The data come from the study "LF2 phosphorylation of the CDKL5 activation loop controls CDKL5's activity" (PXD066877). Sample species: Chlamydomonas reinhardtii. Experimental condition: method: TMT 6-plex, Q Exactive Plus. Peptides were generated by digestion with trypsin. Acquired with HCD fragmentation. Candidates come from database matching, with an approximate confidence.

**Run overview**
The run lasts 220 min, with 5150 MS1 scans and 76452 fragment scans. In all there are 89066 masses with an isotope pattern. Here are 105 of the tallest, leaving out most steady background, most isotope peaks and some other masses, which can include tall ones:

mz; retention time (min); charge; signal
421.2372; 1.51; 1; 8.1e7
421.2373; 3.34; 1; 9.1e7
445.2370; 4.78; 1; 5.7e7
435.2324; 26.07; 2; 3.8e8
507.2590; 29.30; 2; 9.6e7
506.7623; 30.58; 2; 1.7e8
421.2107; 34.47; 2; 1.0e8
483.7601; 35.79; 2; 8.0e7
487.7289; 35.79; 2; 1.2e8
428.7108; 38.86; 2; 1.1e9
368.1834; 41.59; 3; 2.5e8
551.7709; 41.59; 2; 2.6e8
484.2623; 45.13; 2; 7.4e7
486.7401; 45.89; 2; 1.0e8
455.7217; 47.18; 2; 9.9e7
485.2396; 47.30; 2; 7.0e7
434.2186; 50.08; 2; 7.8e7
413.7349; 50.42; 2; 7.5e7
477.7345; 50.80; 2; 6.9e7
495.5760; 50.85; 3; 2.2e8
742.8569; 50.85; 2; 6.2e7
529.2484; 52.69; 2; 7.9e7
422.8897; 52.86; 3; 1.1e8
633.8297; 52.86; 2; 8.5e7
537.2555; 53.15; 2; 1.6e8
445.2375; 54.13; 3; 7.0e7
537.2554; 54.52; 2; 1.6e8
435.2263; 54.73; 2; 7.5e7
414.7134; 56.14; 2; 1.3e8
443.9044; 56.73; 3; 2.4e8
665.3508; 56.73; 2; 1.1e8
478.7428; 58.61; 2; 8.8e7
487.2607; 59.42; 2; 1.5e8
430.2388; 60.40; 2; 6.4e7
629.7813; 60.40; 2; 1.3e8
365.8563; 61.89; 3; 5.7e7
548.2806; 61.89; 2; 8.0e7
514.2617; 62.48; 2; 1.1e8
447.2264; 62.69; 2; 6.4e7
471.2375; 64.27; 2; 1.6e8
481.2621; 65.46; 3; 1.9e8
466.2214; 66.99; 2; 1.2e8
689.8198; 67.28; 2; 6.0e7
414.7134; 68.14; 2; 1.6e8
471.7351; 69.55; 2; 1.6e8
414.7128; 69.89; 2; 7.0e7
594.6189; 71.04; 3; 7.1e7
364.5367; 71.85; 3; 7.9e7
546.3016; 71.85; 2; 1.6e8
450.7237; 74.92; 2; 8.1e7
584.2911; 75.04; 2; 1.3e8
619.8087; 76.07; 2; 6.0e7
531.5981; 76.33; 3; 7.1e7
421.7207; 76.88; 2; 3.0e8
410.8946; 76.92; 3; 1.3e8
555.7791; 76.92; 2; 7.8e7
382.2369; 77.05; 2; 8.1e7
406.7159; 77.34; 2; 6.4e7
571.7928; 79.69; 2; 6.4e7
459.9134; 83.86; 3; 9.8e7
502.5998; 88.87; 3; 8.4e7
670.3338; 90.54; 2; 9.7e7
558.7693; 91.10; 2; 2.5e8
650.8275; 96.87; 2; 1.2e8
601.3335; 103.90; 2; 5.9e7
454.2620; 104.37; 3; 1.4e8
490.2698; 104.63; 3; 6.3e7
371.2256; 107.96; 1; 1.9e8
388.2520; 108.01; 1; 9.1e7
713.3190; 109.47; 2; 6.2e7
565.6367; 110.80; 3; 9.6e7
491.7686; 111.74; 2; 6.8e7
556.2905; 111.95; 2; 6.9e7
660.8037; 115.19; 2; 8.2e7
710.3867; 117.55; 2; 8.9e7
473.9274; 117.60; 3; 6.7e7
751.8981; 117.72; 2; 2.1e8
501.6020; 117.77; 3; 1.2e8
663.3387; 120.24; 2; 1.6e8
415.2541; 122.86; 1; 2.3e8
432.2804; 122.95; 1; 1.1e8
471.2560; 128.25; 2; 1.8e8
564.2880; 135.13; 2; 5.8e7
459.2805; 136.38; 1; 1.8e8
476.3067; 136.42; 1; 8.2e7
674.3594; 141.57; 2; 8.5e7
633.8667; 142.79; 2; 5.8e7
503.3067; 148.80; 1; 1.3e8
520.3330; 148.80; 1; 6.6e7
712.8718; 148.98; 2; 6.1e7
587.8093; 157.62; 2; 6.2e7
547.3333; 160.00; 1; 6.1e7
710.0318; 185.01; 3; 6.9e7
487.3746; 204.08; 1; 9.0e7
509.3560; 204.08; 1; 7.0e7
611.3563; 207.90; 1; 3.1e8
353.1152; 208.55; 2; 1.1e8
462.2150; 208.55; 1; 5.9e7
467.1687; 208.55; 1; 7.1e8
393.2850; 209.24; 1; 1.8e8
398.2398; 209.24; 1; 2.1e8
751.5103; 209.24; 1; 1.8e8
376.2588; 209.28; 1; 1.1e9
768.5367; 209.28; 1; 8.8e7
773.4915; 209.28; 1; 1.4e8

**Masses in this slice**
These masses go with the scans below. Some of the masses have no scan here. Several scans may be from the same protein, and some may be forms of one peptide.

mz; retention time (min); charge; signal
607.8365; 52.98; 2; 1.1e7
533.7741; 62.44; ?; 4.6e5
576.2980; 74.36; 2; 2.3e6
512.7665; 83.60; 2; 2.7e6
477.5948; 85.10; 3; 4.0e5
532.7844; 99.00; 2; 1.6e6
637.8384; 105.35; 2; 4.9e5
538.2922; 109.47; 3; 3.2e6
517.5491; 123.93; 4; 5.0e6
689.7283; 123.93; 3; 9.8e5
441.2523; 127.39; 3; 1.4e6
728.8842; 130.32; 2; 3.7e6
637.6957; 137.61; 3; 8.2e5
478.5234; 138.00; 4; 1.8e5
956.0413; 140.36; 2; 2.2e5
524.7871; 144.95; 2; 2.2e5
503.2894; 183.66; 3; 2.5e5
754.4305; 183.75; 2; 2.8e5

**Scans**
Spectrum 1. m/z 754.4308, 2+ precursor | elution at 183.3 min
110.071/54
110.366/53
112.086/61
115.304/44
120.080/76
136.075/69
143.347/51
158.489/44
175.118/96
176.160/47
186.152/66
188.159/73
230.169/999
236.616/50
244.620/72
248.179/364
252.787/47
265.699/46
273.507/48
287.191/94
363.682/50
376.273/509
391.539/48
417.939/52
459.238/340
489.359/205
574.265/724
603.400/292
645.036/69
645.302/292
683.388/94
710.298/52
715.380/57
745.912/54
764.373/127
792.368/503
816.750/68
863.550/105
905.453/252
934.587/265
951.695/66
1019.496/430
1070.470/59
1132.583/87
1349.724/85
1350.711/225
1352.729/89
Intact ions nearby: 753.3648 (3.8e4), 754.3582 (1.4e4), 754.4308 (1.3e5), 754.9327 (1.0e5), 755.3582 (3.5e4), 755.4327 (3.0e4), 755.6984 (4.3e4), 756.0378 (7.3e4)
Proposed sequence: [TMT6plex]-GGDDAFINIK[TMT6plex]
ID confidence: near certain
Protein: Parkin-co-regulated gene product (PACRG, B1B601)
Labelled peaks:
120.080  imm(F)
230.169  tag ion
287.191  b1
376.273  y1
459.238  b3
489.359  y2
574.265  b4
603.400  y3
645.302  b5
745.912  precursor-17^2
764.373  a6
792.368  b6
863.550  y5
905.453  b7
934.587  y6
1019.496  b8
1132.583  b9

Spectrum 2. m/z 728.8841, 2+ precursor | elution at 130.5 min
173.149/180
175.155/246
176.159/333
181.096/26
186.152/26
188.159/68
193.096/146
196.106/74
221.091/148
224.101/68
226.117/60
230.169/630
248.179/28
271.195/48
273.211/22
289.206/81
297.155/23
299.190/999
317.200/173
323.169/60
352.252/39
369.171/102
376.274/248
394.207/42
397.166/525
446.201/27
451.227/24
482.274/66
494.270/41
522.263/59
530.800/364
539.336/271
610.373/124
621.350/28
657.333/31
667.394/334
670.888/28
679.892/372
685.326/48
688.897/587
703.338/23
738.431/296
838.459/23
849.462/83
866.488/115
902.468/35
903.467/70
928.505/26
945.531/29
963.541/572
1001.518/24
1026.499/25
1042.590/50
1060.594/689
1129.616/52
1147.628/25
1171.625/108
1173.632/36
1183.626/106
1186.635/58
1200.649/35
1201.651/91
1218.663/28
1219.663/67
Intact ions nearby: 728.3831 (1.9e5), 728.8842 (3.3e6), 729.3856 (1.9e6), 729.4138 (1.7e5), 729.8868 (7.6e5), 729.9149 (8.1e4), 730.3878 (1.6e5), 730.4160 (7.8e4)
Proposed sequence: [TMT6plex]-S[Phospho]PPQAGAYK[TMT6plex]
ID confidence: near certain
Protein: Parkin-co-regulated gene product (PACRG, B1B601)
Labelled peaks:
226.117  internal-PQ
230.169  tag ion
297.155  internal-PQA
323.169  internal-PPQ
369.171  a1
376.274  y1
394.207  internal-PPQA
397.166  b1
451.227  internal-PPQAG
482.274  y7^2
522.263  internal-PPQAGA
530.800  y8^2
539.336  y2
610.373  y3
621.350  b4-98
667.394  y4
679.892  precursor-98^2
738.431  y5
849.462  y6-17
866.488  y6
963.541  y7
1060.594  y8

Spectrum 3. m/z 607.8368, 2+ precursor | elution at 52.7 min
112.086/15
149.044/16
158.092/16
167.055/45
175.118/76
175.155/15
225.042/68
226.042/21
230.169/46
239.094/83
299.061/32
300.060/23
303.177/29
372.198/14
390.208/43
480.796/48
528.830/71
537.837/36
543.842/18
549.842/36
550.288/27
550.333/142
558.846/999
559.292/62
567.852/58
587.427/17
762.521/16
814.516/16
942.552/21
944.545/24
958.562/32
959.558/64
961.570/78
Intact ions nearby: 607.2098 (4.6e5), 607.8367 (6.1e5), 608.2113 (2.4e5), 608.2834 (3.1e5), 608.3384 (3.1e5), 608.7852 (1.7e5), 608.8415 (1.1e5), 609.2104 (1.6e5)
Proposed sequence: no peptide assigned

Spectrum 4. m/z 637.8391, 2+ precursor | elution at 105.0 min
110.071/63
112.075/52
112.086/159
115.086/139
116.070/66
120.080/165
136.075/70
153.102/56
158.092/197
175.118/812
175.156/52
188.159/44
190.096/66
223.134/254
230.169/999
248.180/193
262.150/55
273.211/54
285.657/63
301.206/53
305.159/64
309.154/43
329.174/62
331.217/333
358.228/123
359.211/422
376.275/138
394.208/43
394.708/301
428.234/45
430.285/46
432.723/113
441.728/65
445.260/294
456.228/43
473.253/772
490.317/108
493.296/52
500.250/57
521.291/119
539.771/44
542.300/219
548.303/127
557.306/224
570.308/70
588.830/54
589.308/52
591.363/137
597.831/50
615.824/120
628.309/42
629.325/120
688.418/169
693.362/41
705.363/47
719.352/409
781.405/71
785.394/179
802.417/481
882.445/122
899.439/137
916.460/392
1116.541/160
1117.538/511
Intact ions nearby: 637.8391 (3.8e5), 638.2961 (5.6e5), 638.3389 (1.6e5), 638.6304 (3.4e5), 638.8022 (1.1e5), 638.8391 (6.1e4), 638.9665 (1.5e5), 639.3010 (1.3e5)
Proposed sequence: [TMT6plex]-ENPPNTAFR
ID confidence: near certain
Protein: Parkin-co-regulated gene product (PACRG, B1B601)
Labelled peaks:
112.086  imm(R-17)
120.080  imm(F)
158.092  y1-17
175.118  y1
230.169  tag ion
305.159  y2-17
309.154  internal-NPP
331.217  a1
359.211  b1
445.260  a2
456.228  b2-17
473.253  b2
570.308  b3
628.309  internal-PPNTAF
629.325  precursor-17^2
705.363  y6
781.405  b5
785.394  y7-17
802.417  y7
882.445  b6
899.439  y8-17
916.460  y8

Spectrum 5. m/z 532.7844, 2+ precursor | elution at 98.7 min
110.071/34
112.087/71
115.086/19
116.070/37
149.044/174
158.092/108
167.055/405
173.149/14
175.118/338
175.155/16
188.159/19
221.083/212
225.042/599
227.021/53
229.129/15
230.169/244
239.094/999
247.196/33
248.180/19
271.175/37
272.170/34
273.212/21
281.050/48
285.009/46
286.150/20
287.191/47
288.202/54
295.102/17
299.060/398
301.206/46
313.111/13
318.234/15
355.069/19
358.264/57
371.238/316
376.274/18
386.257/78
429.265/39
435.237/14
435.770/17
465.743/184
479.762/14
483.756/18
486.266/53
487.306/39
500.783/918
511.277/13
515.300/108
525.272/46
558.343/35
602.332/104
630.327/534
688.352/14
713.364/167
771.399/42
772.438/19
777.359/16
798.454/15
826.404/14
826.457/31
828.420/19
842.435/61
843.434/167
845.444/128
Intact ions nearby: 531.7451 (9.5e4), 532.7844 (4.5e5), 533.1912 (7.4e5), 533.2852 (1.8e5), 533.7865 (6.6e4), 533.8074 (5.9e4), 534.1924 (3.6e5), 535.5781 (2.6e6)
Proposed sequence: [TMT6plex]-GVEDM[Oxidation]LR
ID confidence: near certain
Protein: Parkin-co-regulated gene product (PACRG, B1B601)
Labelled peaks:
112.087  imm(R-17)
158.092  y1-17
175.118  y1
230.169  tag ion
271.175  y2-17
287.191  b1
288.202  y2
358.264  a2
371.238  y3-64
386.257  b2
435.237  y3
486.266  y4-64
487.306  a3
500.783  precursor-64^2
515.300  b3
602.332  a4
630.327  b4
713.364  b5-64
777.359  b5

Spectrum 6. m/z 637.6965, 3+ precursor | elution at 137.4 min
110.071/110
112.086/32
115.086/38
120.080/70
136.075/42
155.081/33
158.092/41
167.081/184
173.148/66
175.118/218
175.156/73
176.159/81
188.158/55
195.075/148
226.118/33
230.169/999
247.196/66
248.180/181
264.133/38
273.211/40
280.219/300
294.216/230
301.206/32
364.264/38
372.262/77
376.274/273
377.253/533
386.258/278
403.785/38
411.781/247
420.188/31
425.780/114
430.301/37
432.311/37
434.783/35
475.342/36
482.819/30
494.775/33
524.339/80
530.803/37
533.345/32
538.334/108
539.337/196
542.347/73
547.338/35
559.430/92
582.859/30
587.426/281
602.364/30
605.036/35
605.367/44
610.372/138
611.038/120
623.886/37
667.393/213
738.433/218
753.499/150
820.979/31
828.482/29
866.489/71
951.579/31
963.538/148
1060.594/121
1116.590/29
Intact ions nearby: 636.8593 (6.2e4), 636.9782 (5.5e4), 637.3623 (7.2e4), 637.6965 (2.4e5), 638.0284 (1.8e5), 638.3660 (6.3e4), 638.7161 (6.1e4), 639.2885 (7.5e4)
Relative to scan 2, this peptide measures about 454.31 Da heavier. The peaks in common include that scan's y2, y3, y4, y5, y6, y7, y8 and y8^2.
Proposed sequence: [TMT6plex]-K[TMT6plex]PS[Phospho]PPQAGAYK[TMT6plex]
ID confidence: near certain
Protein: Parkin-co-regulated gene product (PACRG, B1B601)
Labelled peaks:
136.075  imm(Y)
226.118  internal-PQ
230.169  tag ion
294.216  b1^2
376.274  y1
377.253  b3-98^2
425.780  b4-98^2
530.803  y8^2
538.334  b6-98^2
539.337  y2
559.430  a1
587.426  b1
602.364  b8-98^2
605.036  precursor-98^3
605.367  precursor-98^3 M+1
610.372  y3
667.393  y4
738.433  y5
753.499  b3-98
866.489  y6
963.538  y7
1060.594  y8

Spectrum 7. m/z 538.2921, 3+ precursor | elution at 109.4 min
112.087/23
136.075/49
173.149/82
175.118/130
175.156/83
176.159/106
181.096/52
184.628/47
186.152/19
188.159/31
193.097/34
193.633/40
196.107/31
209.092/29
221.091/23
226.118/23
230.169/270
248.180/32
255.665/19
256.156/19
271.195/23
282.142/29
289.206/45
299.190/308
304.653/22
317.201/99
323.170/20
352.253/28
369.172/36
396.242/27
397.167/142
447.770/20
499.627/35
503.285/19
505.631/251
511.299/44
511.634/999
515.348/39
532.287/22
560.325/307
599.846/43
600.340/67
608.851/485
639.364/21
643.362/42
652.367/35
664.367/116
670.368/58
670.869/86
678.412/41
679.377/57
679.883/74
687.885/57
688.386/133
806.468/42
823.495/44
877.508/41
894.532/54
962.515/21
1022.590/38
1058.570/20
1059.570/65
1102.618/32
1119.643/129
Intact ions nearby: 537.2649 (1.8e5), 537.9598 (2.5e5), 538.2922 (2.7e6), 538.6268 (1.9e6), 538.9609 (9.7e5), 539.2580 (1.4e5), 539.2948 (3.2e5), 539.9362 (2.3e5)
Against scan 2, the neutral mass is about 156.10 Da heavier. Shared peaks include that scan's b1. Moved by the same mass, divided by the ion's charge: scan 2's y4 to 823.495 (y5 here), y5 to 894.532 (y6 here), y6 to 1022.590 (y7 here), y7 to 1119.643 (y8 here), y7^2 to 560.325 (y8^2 here).
Proposed sequence: [TMT6plex]-S[Phospho]PPQAGAYK[TMT6plex]R
ID confidence: near certain
Protein: Parkin-co-regulated gene product (PACRG, B1B601)
Labelled peaks:
112.087  imm(R-17)
136.075  imm(Y)
175.118  y1
230.169  tag ion
323.170  internal-PPQ
369.172  a1
396.242  b2-98
397.167  b1
447.770  y6^2
503.285  y7-17^2
505.631  precursor-98^3
515.348  y2-17
532.287  precursor-18^3
560.325  y8^2
600.340  y9-17^2
608.851  y9^2
678.412  y3-17
806.468  y5-17
823.495  y5
877.508  y6-17
894.532  y6
1022.590  y7
1102.618  y8-17
1119.643  y8

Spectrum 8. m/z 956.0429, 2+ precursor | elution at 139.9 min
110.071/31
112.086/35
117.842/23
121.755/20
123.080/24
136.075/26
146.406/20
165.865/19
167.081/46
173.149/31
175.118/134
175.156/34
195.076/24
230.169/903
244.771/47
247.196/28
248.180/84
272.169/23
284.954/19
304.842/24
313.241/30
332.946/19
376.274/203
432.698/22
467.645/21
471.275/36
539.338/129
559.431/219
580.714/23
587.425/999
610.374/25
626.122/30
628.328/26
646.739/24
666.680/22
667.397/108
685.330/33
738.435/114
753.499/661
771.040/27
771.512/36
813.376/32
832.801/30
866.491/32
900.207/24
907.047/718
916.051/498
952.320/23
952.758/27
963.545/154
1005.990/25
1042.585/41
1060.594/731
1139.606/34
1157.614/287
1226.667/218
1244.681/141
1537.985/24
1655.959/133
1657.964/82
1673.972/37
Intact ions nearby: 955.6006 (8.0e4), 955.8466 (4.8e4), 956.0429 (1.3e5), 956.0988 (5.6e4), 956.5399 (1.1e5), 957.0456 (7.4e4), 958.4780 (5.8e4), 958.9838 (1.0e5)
The same neutral mass as scan 6, at another charge, but 2 min later. Recurring here: scan 6's y1, y2, y3, y4, y5, y6, y7 and y8.
Proposed sequence: [TMT6plex]-K[TMT6plex]PS[Phospho]PPQAGAYK[TMT6plex]
ID confidence: near certain
Protein: Parkin-co-regulated gene product (PACRG, B1B601)
Labelled peaks:
136.075  imm(Y)
230.169  tag ion
376.274  y1
539.338  y2
559.431  a1
587.425  b1
610.374  y3
667.397  y4
738.435  y5
753.499  b3-98
866.491  y6
907.047  precursor-98^2
963.545  y7
1060.594  y8
1226.667  b7-18
1244.681  b7

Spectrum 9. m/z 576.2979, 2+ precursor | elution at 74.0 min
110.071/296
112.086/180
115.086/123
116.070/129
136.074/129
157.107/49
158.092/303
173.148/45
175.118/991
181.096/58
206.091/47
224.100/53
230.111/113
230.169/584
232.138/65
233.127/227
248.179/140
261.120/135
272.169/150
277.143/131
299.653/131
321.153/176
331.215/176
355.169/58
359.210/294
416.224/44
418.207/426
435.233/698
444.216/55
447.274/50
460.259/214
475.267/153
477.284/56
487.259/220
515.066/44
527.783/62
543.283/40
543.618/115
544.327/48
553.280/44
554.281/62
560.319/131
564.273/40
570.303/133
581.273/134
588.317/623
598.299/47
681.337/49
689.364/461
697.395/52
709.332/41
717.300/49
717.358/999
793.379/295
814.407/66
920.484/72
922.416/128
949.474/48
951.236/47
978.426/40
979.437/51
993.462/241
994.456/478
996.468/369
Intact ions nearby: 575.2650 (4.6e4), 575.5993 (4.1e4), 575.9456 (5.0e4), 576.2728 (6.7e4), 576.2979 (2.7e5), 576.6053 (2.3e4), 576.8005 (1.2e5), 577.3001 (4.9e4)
Proposed sequence: [TMT6plex]-ETQEPYR
ID confidence: near certain
Protein: Parkin-co-regulated gene product (PACRG, B1B601)
Labelled peaks:
112.086  imm(R-17)
136.074  imm(Y)
157.107  y1-18
158.092  y1-17
175.118  y1
230.111  internal-TQ
230.169  tag ion
233.127  internal-PY-28
261.120  internal-PY
321.153  y2-17
331.215  a1
359.210  b1
418.207  y3-17
435.233  y3
460.259  b2
560.319  a3
564.273  y4
570.303  b3-18
588.317  b3
689.364  a4
717.358  b4
793.379  y6
814.407  b5

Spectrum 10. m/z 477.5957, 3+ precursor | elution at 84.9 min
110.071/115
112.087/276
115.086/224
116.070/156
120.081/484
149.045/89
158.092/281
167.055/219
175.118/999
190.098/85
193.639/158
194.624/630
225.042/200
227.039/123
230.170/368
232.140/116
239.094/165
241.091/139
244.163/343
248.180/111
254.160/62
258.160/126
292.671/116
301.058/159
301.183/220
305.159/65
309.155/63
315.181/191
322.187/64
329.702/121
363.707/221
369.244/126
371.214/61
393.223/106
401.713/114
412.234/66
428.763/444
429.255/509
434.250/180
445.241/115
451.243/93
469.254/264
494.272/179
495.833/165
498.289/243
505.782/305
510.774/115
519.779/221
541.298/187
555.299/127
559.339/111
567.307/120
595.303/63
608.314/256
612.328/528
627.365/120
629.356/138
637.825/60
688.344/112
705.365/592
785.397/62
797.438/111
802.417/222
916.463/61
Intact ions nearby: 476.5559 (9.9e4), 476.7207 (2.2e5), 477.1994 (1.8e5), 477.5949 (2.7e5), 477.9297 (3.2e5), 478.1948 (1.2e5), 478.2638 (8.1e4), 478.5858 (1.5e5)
Compared with scan 4, this peptide measures about 156.10 Da heavier. Recurring here: scan 4's y1, y6, y7 and y8. Moved by the same mass: scan 4's b2 to 629.356 (b3 here).
Proposed sequence: [TMT6plex]-RENPPNTAFR
ID confidence: near certain
Protein: Parkin-co-regulated gene product (PACRG, B1B601)
Labelled peaks:
112.087  imm(R-17)
120.081  imm(F)
158.092  y1-17
175.118  y1
193.639  b1^2
230.170  tag ion
258.160  b2^2
305.159  y2-17
309.155  internal-NPP
315.181  b3^2
322.187  y2
363.707  b4^2
393.223  y3
401.713  y7^2
412.234  b5^2
469.254  b6^2
494.272  y4
498.289  b2-17
510.774  b7-18^2
519.779  b7^2
555.299  b8^2
608.314  y5
612.328  b3-17
629.356  b3
688.344  y6-17
705.365  y6
785.397  y7-17
802.417  y7
916.463  y8

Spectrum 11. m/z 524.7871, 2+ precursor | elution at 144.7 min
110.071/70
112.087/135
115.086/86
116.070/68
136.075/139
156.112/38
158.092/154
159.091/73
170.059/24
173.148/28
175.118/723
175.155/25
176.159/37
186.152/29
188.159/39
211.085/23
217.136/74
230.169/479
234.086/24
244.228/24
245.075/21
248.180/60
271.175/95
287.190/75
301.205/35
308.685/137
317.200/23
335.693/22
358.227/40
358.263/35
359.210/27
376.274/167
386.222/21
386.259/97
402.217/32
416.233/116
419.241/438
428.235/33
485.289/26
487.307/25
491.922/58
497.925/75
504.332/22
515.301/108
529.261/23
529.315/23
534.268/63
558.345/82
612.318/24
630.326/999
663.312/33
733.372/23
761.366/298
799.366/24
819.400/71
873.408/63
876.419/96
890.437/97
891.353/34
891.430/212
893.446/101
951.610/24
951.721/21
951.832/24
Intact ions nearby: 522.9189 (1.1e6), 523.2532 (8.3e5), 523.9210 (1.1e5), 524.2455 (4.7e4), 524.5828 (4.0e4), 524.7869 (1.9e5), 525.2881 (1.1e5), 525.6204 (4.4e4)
Against scan 5, the neutral mass is about 15.99 Da lighter. The peaks in common include scan 5's b1, b2, b3, b4 and y1. Shifted by that mass: scan 5's b5 to 761.366, y3 to 419.241.
Proposed sequence: [TMT6plex]-GVEDMLR
ID confidence: near certain
Protein: Parkin-co-regulated gene product (PACRG, B1B601)
Labelled peaks:
112.087  imm(R-17)
158.092  y1-17
175.118  y1
230.169  tag ion
245.075  internal-ED
271.175  y2-17
287.190  b1
358.263  a2
386.259  b2
402.217  y3-17
419.241  y3
487.307  a3
515.301  b3
534.268  y4
612.318  b4-18
630.326  b4
663.312  y5
733.372  a5
761.366  b5

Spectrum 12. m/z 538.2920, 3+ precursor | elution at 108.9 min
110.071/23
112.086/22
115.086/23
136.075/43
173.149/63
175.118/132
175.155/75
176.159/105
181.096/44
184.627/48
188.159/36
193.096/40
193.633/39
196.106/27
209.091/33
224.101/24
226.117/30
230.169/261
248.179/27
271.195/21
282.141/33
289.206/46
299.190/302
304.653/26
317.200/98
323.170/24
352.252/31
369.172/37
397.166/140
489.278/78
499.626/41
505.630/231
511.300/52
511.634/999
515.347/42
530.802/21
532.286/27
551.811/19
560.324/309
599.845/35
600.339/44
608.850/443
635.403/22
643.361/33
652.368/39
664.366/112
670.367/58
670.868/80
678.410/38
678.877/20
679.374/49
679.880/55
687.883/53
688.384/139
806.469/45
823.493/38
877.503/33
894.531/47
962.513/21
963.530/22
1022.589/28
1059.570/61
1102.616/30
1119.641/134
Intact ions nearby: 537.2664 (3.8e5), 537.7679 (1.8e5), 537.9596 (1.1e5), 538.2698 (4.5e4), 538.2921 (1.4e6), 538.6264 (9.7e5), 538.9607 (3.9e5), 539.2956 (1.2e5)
Same precursor as scan 7. Shared peaks include scan 7's b1, y1, y5, y6, y7, y8, y8^2 and y9^2.
Proposed sequence: [TMT6plex]-S[Phospho]PPQAGAYK[TMT6plex]R
ID confidence: near certain
Protein: Parkin-co-regulated gene product (PACRG, B1B601)
Labelled peaks:
112.086  imm(R-17)
136.075  imm(Y)
175.118  y1
230.169  tag ion
323.170  internal-PPQ
369.172  a1
397.166  b1
505.630  precursor-98^3
515.347  y2-17
532.286  precursor-18^3
551.811  y8-17^2
560.324  y8^2
600.339  y9-17^2
608.850  y9^2
678.410  y3-17
806.469  y5-17
823.493  y5
877.503  y6-17
894.531  y6
1022.589  y7
1102.616  y8-17
1119.641  y8

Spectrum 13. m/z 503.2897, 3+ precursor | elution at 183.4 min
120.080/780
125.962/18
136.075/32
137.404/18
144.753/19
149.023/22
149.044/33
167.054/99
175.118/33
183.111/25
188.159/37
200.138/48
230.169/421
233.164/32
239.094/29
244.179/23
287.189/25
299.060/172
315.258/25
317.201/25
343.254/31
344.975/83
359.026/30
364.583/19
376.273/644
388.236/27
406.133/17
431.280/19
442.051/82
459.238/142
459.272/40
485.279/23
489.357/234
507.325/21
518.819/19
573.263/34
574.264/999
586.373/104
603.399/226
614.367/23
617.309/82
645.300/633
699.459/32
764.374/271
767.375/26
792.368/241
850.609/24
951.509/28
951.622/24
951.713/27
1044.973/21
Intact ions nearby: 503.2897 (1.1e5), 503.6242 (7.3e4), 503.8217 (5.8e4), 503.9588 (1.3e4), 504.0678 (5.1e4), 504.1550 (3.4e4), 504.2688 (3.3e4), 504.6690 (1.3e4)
The same neutral mass as scan 1, in a different charge state and at about the same time. Shared peaks include scan 1's b1, b3, b4, b5, b6, y1, y2 and y3.
Proposed sequence: [TMT6plex]-GGDDAFINIK[TMT6plex]
ID confidence: near certain
Protein: Parkin-co-regulated gene product (PACRG, B1B601)
Labelled peaks:
120.080  imm(F)
230.169  tag ion
287.189  b1
376.273  y1
459.238  b3
489.357  y2
574.264  b4
586.373  y3-17
603.399  y3
617.309  a5
645.300  b5
699.459  y4-17
764.374  a6
792.368  b6

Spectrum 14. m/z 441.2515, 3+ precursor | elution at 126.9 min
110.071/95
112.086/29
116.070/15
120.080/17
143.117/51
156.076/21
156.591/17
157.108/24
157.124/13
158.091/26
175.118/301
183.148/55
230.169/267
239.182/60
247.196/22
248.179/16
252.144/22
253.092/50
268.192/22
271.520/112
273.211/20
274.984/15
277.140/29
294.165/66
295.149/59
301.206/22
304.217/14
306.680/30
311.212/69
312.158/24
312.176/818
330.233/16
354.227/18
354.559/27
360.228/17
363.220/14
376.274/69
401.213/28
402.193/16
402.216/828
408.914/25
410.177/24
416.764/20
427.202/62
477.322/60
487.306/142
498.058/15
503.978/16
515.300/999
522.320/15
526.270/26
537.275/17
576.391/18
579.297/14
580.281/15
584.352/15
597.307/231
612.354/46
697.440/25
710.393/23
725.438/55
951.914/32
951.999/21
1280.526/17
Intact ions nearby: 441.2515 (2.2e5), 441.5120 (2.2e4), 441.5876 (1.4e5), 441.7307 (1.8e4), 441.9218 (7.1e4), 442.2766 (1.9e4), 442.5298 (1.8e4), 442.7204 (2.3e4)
Proposed sequence: [TMT6plex]-GDLPIAVDHR
ID confidence: near certain
Protein: Parkin-co-regulated gene product (PACRG, B1B601)
Labelled peaks:
110.071  imm(H)
112.086  imm(R-17)
156.591  y2^2
157.108  y1-18
158.091  y1-17
175.118  y1
230.169  tag ion
253.092  internal-DH
294.165  y2-18
295.149  y2-17
312.176  y2
402.216  b2
410.177  y3-17
427.202  y3
487.306  a3
515.300  b3
526.270  y4
579.297  y5-18
580.281  y5-17
597.307  y5
612.354  b4
697.440  a5
710.393  y6
725.438  b5

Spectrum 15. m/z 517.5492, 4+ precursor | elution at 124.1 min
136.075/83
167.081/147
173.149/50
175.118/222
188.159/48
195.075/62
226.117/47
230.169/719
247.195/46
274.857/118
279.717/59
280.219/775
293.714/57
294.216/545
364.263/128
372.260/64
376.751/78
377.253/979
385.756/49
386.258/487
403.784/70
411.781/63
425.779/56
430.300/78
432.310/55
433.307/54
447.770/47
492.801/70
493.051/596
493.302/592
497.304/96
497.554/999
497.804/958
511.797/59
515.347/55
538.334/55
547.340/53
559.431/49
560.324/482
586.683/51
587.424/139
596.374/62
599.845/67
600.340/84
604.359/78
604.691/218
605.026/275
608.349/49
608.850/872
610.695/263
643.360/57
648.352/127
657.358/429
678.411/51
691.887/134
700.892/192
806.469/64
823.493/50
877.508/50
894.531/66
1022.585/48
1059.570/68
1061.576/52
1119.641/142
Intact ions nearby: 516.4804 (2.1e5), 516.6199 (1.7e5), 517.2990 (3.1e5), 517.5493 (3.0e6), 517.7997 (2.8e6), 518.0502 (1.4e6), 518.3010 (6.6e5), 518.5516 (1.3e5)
Against scan 8, the neutral mass is about 156.10 Da heavier. Recurring here: that scan's b1. Shifted by that mass: that scan's y4 to 823.493 (y5 here), y5 to 894.531 (y6 here), y6 to 1022.585 (y7 here), y7 to 1119.641 (y8 here).
Proposed sequence: [TMT6plex]-K[TMT6plex]PS[Phospho]PPQAGAYK[TMT6plex]R
ID confidence: near certain
Protein: Parkin-co-regulated gene product (PACRG, B1B601)
Labelled peaks:
136.075  imm(Y)
175.118  y1
230.169  tag ion
294.216  b1^2
377.253  b3-98^2
425.779  b4-98^2
447.770  y6^2
493.051  precursor-98^4
493.302  precursor-98^4 M+1
511.797  y7^2
515.347  y2-17
538.334  b6-98^2
559.431  a1
560.324  y8^2
587.424  b1
600.340  y9-17^2
608.850  y9^2
643.360  y10-98^2
678.411  y3-17
691.887  y11-98^2
806.469  y5-17
823.493  y5
877.508  y6-17
894.531  y6
1022.585  y7
1119.641  y8

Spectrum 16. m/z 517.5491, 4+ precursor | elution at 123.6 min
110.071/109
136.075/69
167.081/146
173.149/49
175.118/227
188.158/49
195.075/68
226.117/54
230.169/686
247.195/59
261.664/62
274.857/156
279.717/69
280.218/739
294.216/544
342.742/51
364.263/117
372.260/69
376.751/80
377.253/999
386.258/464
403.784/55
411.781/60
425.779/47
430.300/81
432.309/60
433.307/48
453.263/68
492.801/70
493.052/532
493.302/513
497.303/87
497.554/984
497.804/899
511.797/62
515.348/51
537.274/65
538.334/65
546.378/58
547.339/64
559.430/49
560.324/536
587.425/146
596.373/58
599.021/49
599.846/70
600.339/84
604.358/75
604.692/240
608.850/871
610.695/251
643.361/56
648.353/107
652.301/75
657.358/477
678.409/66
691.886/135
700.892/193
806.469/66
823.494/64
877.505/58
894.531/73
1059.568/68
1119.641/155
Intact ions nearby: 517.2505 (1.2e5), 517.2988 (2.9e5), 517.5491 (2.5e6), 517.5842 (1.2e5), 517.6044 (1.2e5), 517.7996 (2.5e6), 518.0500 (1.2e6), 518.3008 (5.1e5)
Same precursor as scan 15. Shared peaks include scan 15's b1^2, y1, y5, y6, y7^2, y8, y8^2 and y9^2.
Proposed sequence: [TMT6plex]-K[TMT6plex]PS[Phospho]PPQAGAYK[TMT6plex]R
ID confidence: near certain
Protein: Parkin-co-regulated gene product (PACRG, B1B601)
Labelled peaks:
136.075  imm(Y)
175.118  y1
230.169  tag ion
294.216  b1^2
342.742  b2^2
377.253  b3-98^2
425.779  b4-98^2
493.052  precursor-98^4
493.302  precursor-98^4 M+1
511.797  y7^2
515.348  y2-17
538.334  b6-98^2
559.430  a1
560.324  y8^2
587.425  b1
600.339  y9-17^2
608.850  y9^2
643.361  y10-98^2
678.409  y3-17
691.886  y11-98^2
806.469  y5-17
823.494  y5
877.505  y6-17
894.531  y6
1119.641  y8

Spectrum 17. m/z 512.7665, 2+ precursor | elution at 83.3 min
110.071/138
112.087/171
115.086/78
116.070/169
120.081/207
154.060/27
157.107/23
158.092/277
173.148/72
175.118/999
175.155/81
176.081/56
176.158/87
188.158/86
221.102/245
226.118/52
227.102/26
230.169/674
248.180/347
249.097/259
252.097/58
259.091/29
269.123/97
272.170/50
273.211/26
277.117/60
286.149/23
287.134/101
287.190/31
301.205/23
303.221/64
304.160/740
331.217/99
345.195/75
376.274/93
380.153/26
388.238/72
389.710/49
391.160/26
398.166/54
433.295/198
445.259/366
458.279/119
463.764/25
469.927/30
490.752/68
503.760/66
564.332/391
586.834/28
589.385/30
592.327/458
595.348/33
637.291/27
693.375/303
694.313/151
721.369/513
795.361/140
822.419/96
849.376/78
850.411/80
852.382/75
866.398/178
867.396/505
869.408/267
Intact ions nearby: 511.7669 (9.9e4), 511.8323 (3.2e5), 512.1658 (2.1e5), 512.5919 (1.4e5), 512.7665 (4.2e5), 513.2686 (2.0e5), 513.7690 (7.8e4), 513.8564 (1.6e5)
Proposed sequence: [TMT6plex]-TGGFEER
ID confidence: near certain
Protein: Parkin-co-regulated gene product (PACRG, B1B601)
Labelled peaks:
112.087  imm(R-17)
120.081  imm(F)
157.107  y1-18
158.092  y1-17
175.118  y1
230.169  tag ion
259.091  internal-EE
277.117  internal-FE
286.149  y2-18
287.134  y2-17
303.221  a1
304.160  y2
331.217  b1
388.238  b2
391.160  internal-GGFE
445.259  b3
503.760  precursor-18^2
564.332  a4
592.327  b4
637.291  y5
693.375  a5
694.313  y6
721.369  b5
822.419  a6
850.411  b6

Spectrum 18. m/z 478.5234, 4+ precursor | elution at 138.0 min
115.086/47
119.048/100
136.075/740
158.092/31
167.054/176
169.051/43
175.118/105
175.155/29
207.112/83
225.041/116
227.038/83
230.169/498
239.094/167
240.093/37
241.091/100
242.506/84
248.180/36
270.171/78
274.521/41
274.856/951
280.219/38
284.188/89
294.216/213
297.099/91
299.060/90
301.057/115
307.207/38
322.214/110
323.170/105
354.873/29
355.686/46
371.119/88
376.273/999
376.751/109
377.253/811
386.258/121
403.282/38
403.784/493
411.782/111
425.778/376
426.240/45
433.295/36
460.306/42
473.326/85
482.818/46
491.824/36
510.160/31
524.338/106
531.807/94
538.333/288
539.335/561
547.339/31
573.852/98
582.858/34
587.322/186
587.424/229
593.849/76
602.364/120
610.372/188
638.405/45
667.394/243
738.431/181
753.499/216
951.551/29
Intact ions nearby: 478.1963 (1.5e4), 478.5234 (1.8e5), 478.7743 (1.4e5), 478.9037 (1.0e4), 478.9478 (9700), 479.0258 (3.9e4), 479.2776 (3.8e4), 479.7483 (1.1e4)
The same neutral mass as scan 6, in a different charge state. The peaks in common include scan 6's b1, b1^2, y1, y2, y3, y4 and y5.
Proposed sequence: [TMT6plex]-K[TMT6plex]PS[Phospho]PPQAGAYK[TMT6plex]
ID confidence: near certain
Protein: Parkin-co-regulated gene product (PACRG, B1B601)
Labelled peaks:
136.075  imm(Y)
230.169  tag ion
270.171  y2^2
294.216  b1^2
323.170  internal-PPQ
376.273  y1
377.253  b3-98^2
425.778  b4-98^2
426.240  b3^2
538.333  b6-98^2
539.335  y2
573.852  b7-98^2
587.322  b6^2
587.424  b1
602.364  b8-98^2
610.372  y3
667.394  y4
738.431  y5
753.499  b3-98

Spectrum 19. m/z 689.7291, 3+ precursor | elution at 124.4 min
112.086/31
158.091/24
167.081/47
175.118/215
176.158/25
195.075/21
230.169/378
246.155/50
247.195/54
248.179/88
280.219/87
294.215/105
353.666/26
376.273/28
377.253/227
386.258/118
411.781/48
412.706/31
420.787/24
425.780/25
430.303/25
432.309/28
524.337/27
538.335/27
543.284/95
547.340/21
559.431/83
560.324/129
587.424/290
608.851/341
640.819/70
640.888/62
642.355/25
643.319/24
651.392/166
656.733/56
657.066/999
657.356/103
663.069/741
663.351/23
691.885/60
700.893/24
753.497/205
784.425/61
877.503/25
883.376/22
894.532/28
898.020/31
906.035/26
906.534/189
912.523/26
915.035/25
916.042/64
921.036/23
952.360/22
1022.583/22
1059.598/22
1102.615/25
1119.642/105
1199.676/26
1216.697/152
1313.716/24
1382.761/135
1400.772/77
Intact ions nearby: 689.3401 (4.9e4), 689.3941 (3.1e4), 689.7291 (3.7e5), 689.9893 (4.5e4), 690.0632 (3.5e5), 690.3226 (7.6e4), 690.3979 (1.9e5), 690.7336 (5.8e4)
The same neutral mass as scan 16, at another charge. The peaks in common include scan 16's b1, b1^2, y1, y6, y8, y8^2 and y9^2.
Proposed sequence: [TMT6plex]-K[TMT6plex]PS[Phospho]PPQAGAYK[TMT6plex]R
ID confidence: near certain
Protein: Parkin-co-regulated gene product (PACRG, B1B601)
Labelled peaks:
112.086  imm(R-17)
158.091  y1-17
175.118  y1
230.169  tag ion
294.215  b1^2
377.253  b3-98^2
425.780  b4-98^2
538.335  b6-98^2
559.431  a1
560.324  y8^2
587.424  b1
608.851  y9^2
657.066  precursor-98^3
691.885  y11-98^2
753.497  b3-98
877.503  y6-17
894.532  y6
1022.583  y7
1102.615  y8-17
1119.642  y8
1199.676  y9-17
1216.697  y9
1382.761  y11-98

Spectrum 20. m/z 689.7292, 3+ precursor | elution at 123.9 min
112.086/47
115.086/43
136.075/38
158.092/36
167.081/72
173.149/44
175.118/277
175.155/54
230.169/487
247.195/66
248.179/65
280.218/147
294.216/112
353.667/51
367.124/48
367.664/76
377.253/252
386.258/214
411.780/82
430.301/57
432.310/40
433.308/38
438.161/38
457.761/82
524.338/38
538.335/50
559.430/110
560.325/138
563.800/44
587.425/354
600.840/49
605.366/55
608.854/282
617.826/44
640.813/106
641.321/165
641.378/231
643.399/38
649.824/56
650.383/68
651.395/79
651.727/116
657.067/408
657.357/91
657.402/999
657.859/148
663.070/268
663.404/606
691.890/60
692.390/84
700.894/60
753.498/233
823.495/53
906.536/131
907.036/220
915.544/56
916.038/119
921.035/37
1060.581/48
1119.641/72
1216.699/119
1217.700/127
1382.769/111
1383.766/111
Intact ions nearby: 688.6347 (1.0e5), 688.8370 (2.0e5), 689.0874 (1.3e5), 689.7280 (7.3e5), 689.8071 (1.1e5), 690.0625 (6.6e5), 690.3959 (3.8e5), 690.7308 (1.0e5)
The same precursor as scan 19. Recurring here: scan 19's b1, b1^2, y1, y8, y8^2, y9 and y9^2.
Proposed sequence: [TMT6plex]-K[TMT6plex]PS[Phospho]PPQAGAYK[TMT6plex]R
ID confidence: near certain
Protein: Parkin-co-regulated gene product (PACRG, B1B601)
Labelled peaks:
112.086  imm(R-17)
136.075  imm(Y)
158.092  y1-17
175.118  y1
230.169  tag ion
294.216  b1^2
377.253  b3-98^2
538.335  b6-98^2
559.430  a1
560.325  y8^2
587.425  b1
608.854  y9^2
657.067  precursor-98^3
691.890  y11-98^2
692.390  y11-98^2 M+1
753.498  b3-98
823.495  y5
1119.641  y8
1216.699  y9
1217.700  y9 M+1
1382.769  y11-98
1383.766  y11-98 M+1

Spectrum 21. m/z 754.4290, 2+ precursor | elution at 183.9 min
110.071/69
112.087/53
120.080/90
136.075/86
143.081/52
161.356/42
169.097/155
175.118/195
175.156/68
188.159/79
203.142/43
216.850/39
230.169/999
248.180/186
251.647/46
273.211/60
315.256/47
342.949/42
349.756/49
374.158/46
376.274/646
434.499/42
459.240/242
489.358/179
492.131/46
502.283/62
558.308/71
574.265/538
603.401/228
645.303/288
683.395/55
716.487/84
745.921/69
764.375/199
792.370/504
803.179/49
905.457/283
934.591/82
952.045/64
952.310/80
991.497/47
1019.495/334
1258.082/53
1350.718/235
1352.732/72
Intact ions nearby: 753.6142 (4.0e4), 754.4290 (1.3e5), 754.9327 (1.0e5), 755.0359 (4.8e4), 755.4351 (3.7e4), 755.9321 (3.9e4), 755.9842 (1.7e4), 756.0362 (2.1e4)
The same precursor as scan 1. Shared peaks include that scan's b5, b6, b7, b8, y1, y2, y3 and y6.
Proposed sequence: [TMT6plex]-GGDDAFINIK[TMT6plex]
ID confidence: near certain
Protein: Parkin-co-regulated gene product (PACRG, B1B601)
Labelled peaks:
120.080  imm(F)
230.169  tag ion
376.274  y1
459.240  b3
489.358  y2
574.265  b4
603.401  y3
645.303  b5
716.487  y4
745.921  precursor-17^2
764.375  a6
792.370  b6
905.457  b7
934.591  y6
991.497  a8
1019.495  b8

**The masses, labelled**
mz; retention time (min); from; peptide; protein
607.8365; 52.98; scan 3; not assigned; -
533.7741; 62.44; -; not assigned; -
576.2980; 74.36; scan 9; [TMT6plex]-ETQEPYR; PACRG
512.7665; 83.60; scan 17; [TMT6plex]-TGGFEER; PACRG
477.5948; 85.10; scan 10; [TMT6plex]-RENPPNTAFR; PACRG
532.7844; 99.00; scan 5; [TMT6plex]-GVEDM[Oxidation]LR; PACRG
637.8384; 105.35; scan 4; [TMT6plex]-ENPPNTAFR; PACRG
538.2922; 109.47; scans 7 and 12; [TMT6plex]-S[Phospho]PPQAGAYK[TMT6plex]R; PACRG
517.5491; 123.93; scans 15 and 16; [TMT6plex]-K[TMT6plex]PS[Phospho]PPQAGAYK[TMT6plex]R; PACRG
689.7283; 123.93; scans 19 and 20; [TMT6plex]-K[TMT6plex]PS[Phospho]PPQAGAYK[TMT6plex]R; PACRG
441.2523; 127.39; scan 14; [TMT6plex]-GDLPIAVDHR; PACRG
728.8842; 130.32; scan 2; [TMT6plex]-S[Phospho]PPQAGAYK[TMT6plex]; PACRG
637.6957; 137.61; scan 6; [TMT6plex]-K[TMT6plex]PS[Phospho]PPQAGAYK[TMT6plex]; PACRG
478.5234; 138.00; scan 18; [TMT6plex]-K[TMT6plex]PS[Phospho]PPQAGAYK[TMT6plex]; PACRG
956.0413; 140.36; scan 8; [TMT6plex]-K[TMT6plex]PS[Phospho]PPQAGAYK[TMT6plex]; PACRG
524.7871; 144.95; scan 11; [TMT6plex]-GVEDMLR; PACRG
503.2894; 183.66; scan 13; [TMT6plex]-GGDDAFINIK[TMT6plex]; PACRG
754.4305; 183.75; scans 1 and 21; [TMT6plex]-GGDDAFINIK[TMT6plex]; PACRG

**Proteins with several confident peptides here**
- Scans 1, 2, 4, 5, 6, 7, 8, 9, 10, 11, 12, 13, 14, 15, 16, 17, 18, 19, 20 and 21: 11 peptides of Parkin-co-regulated gene product (PACRG, B1B601). These scans cover residues 94-122, 128-137, 167-173, 179-185 and 285-294 of its 307 residues.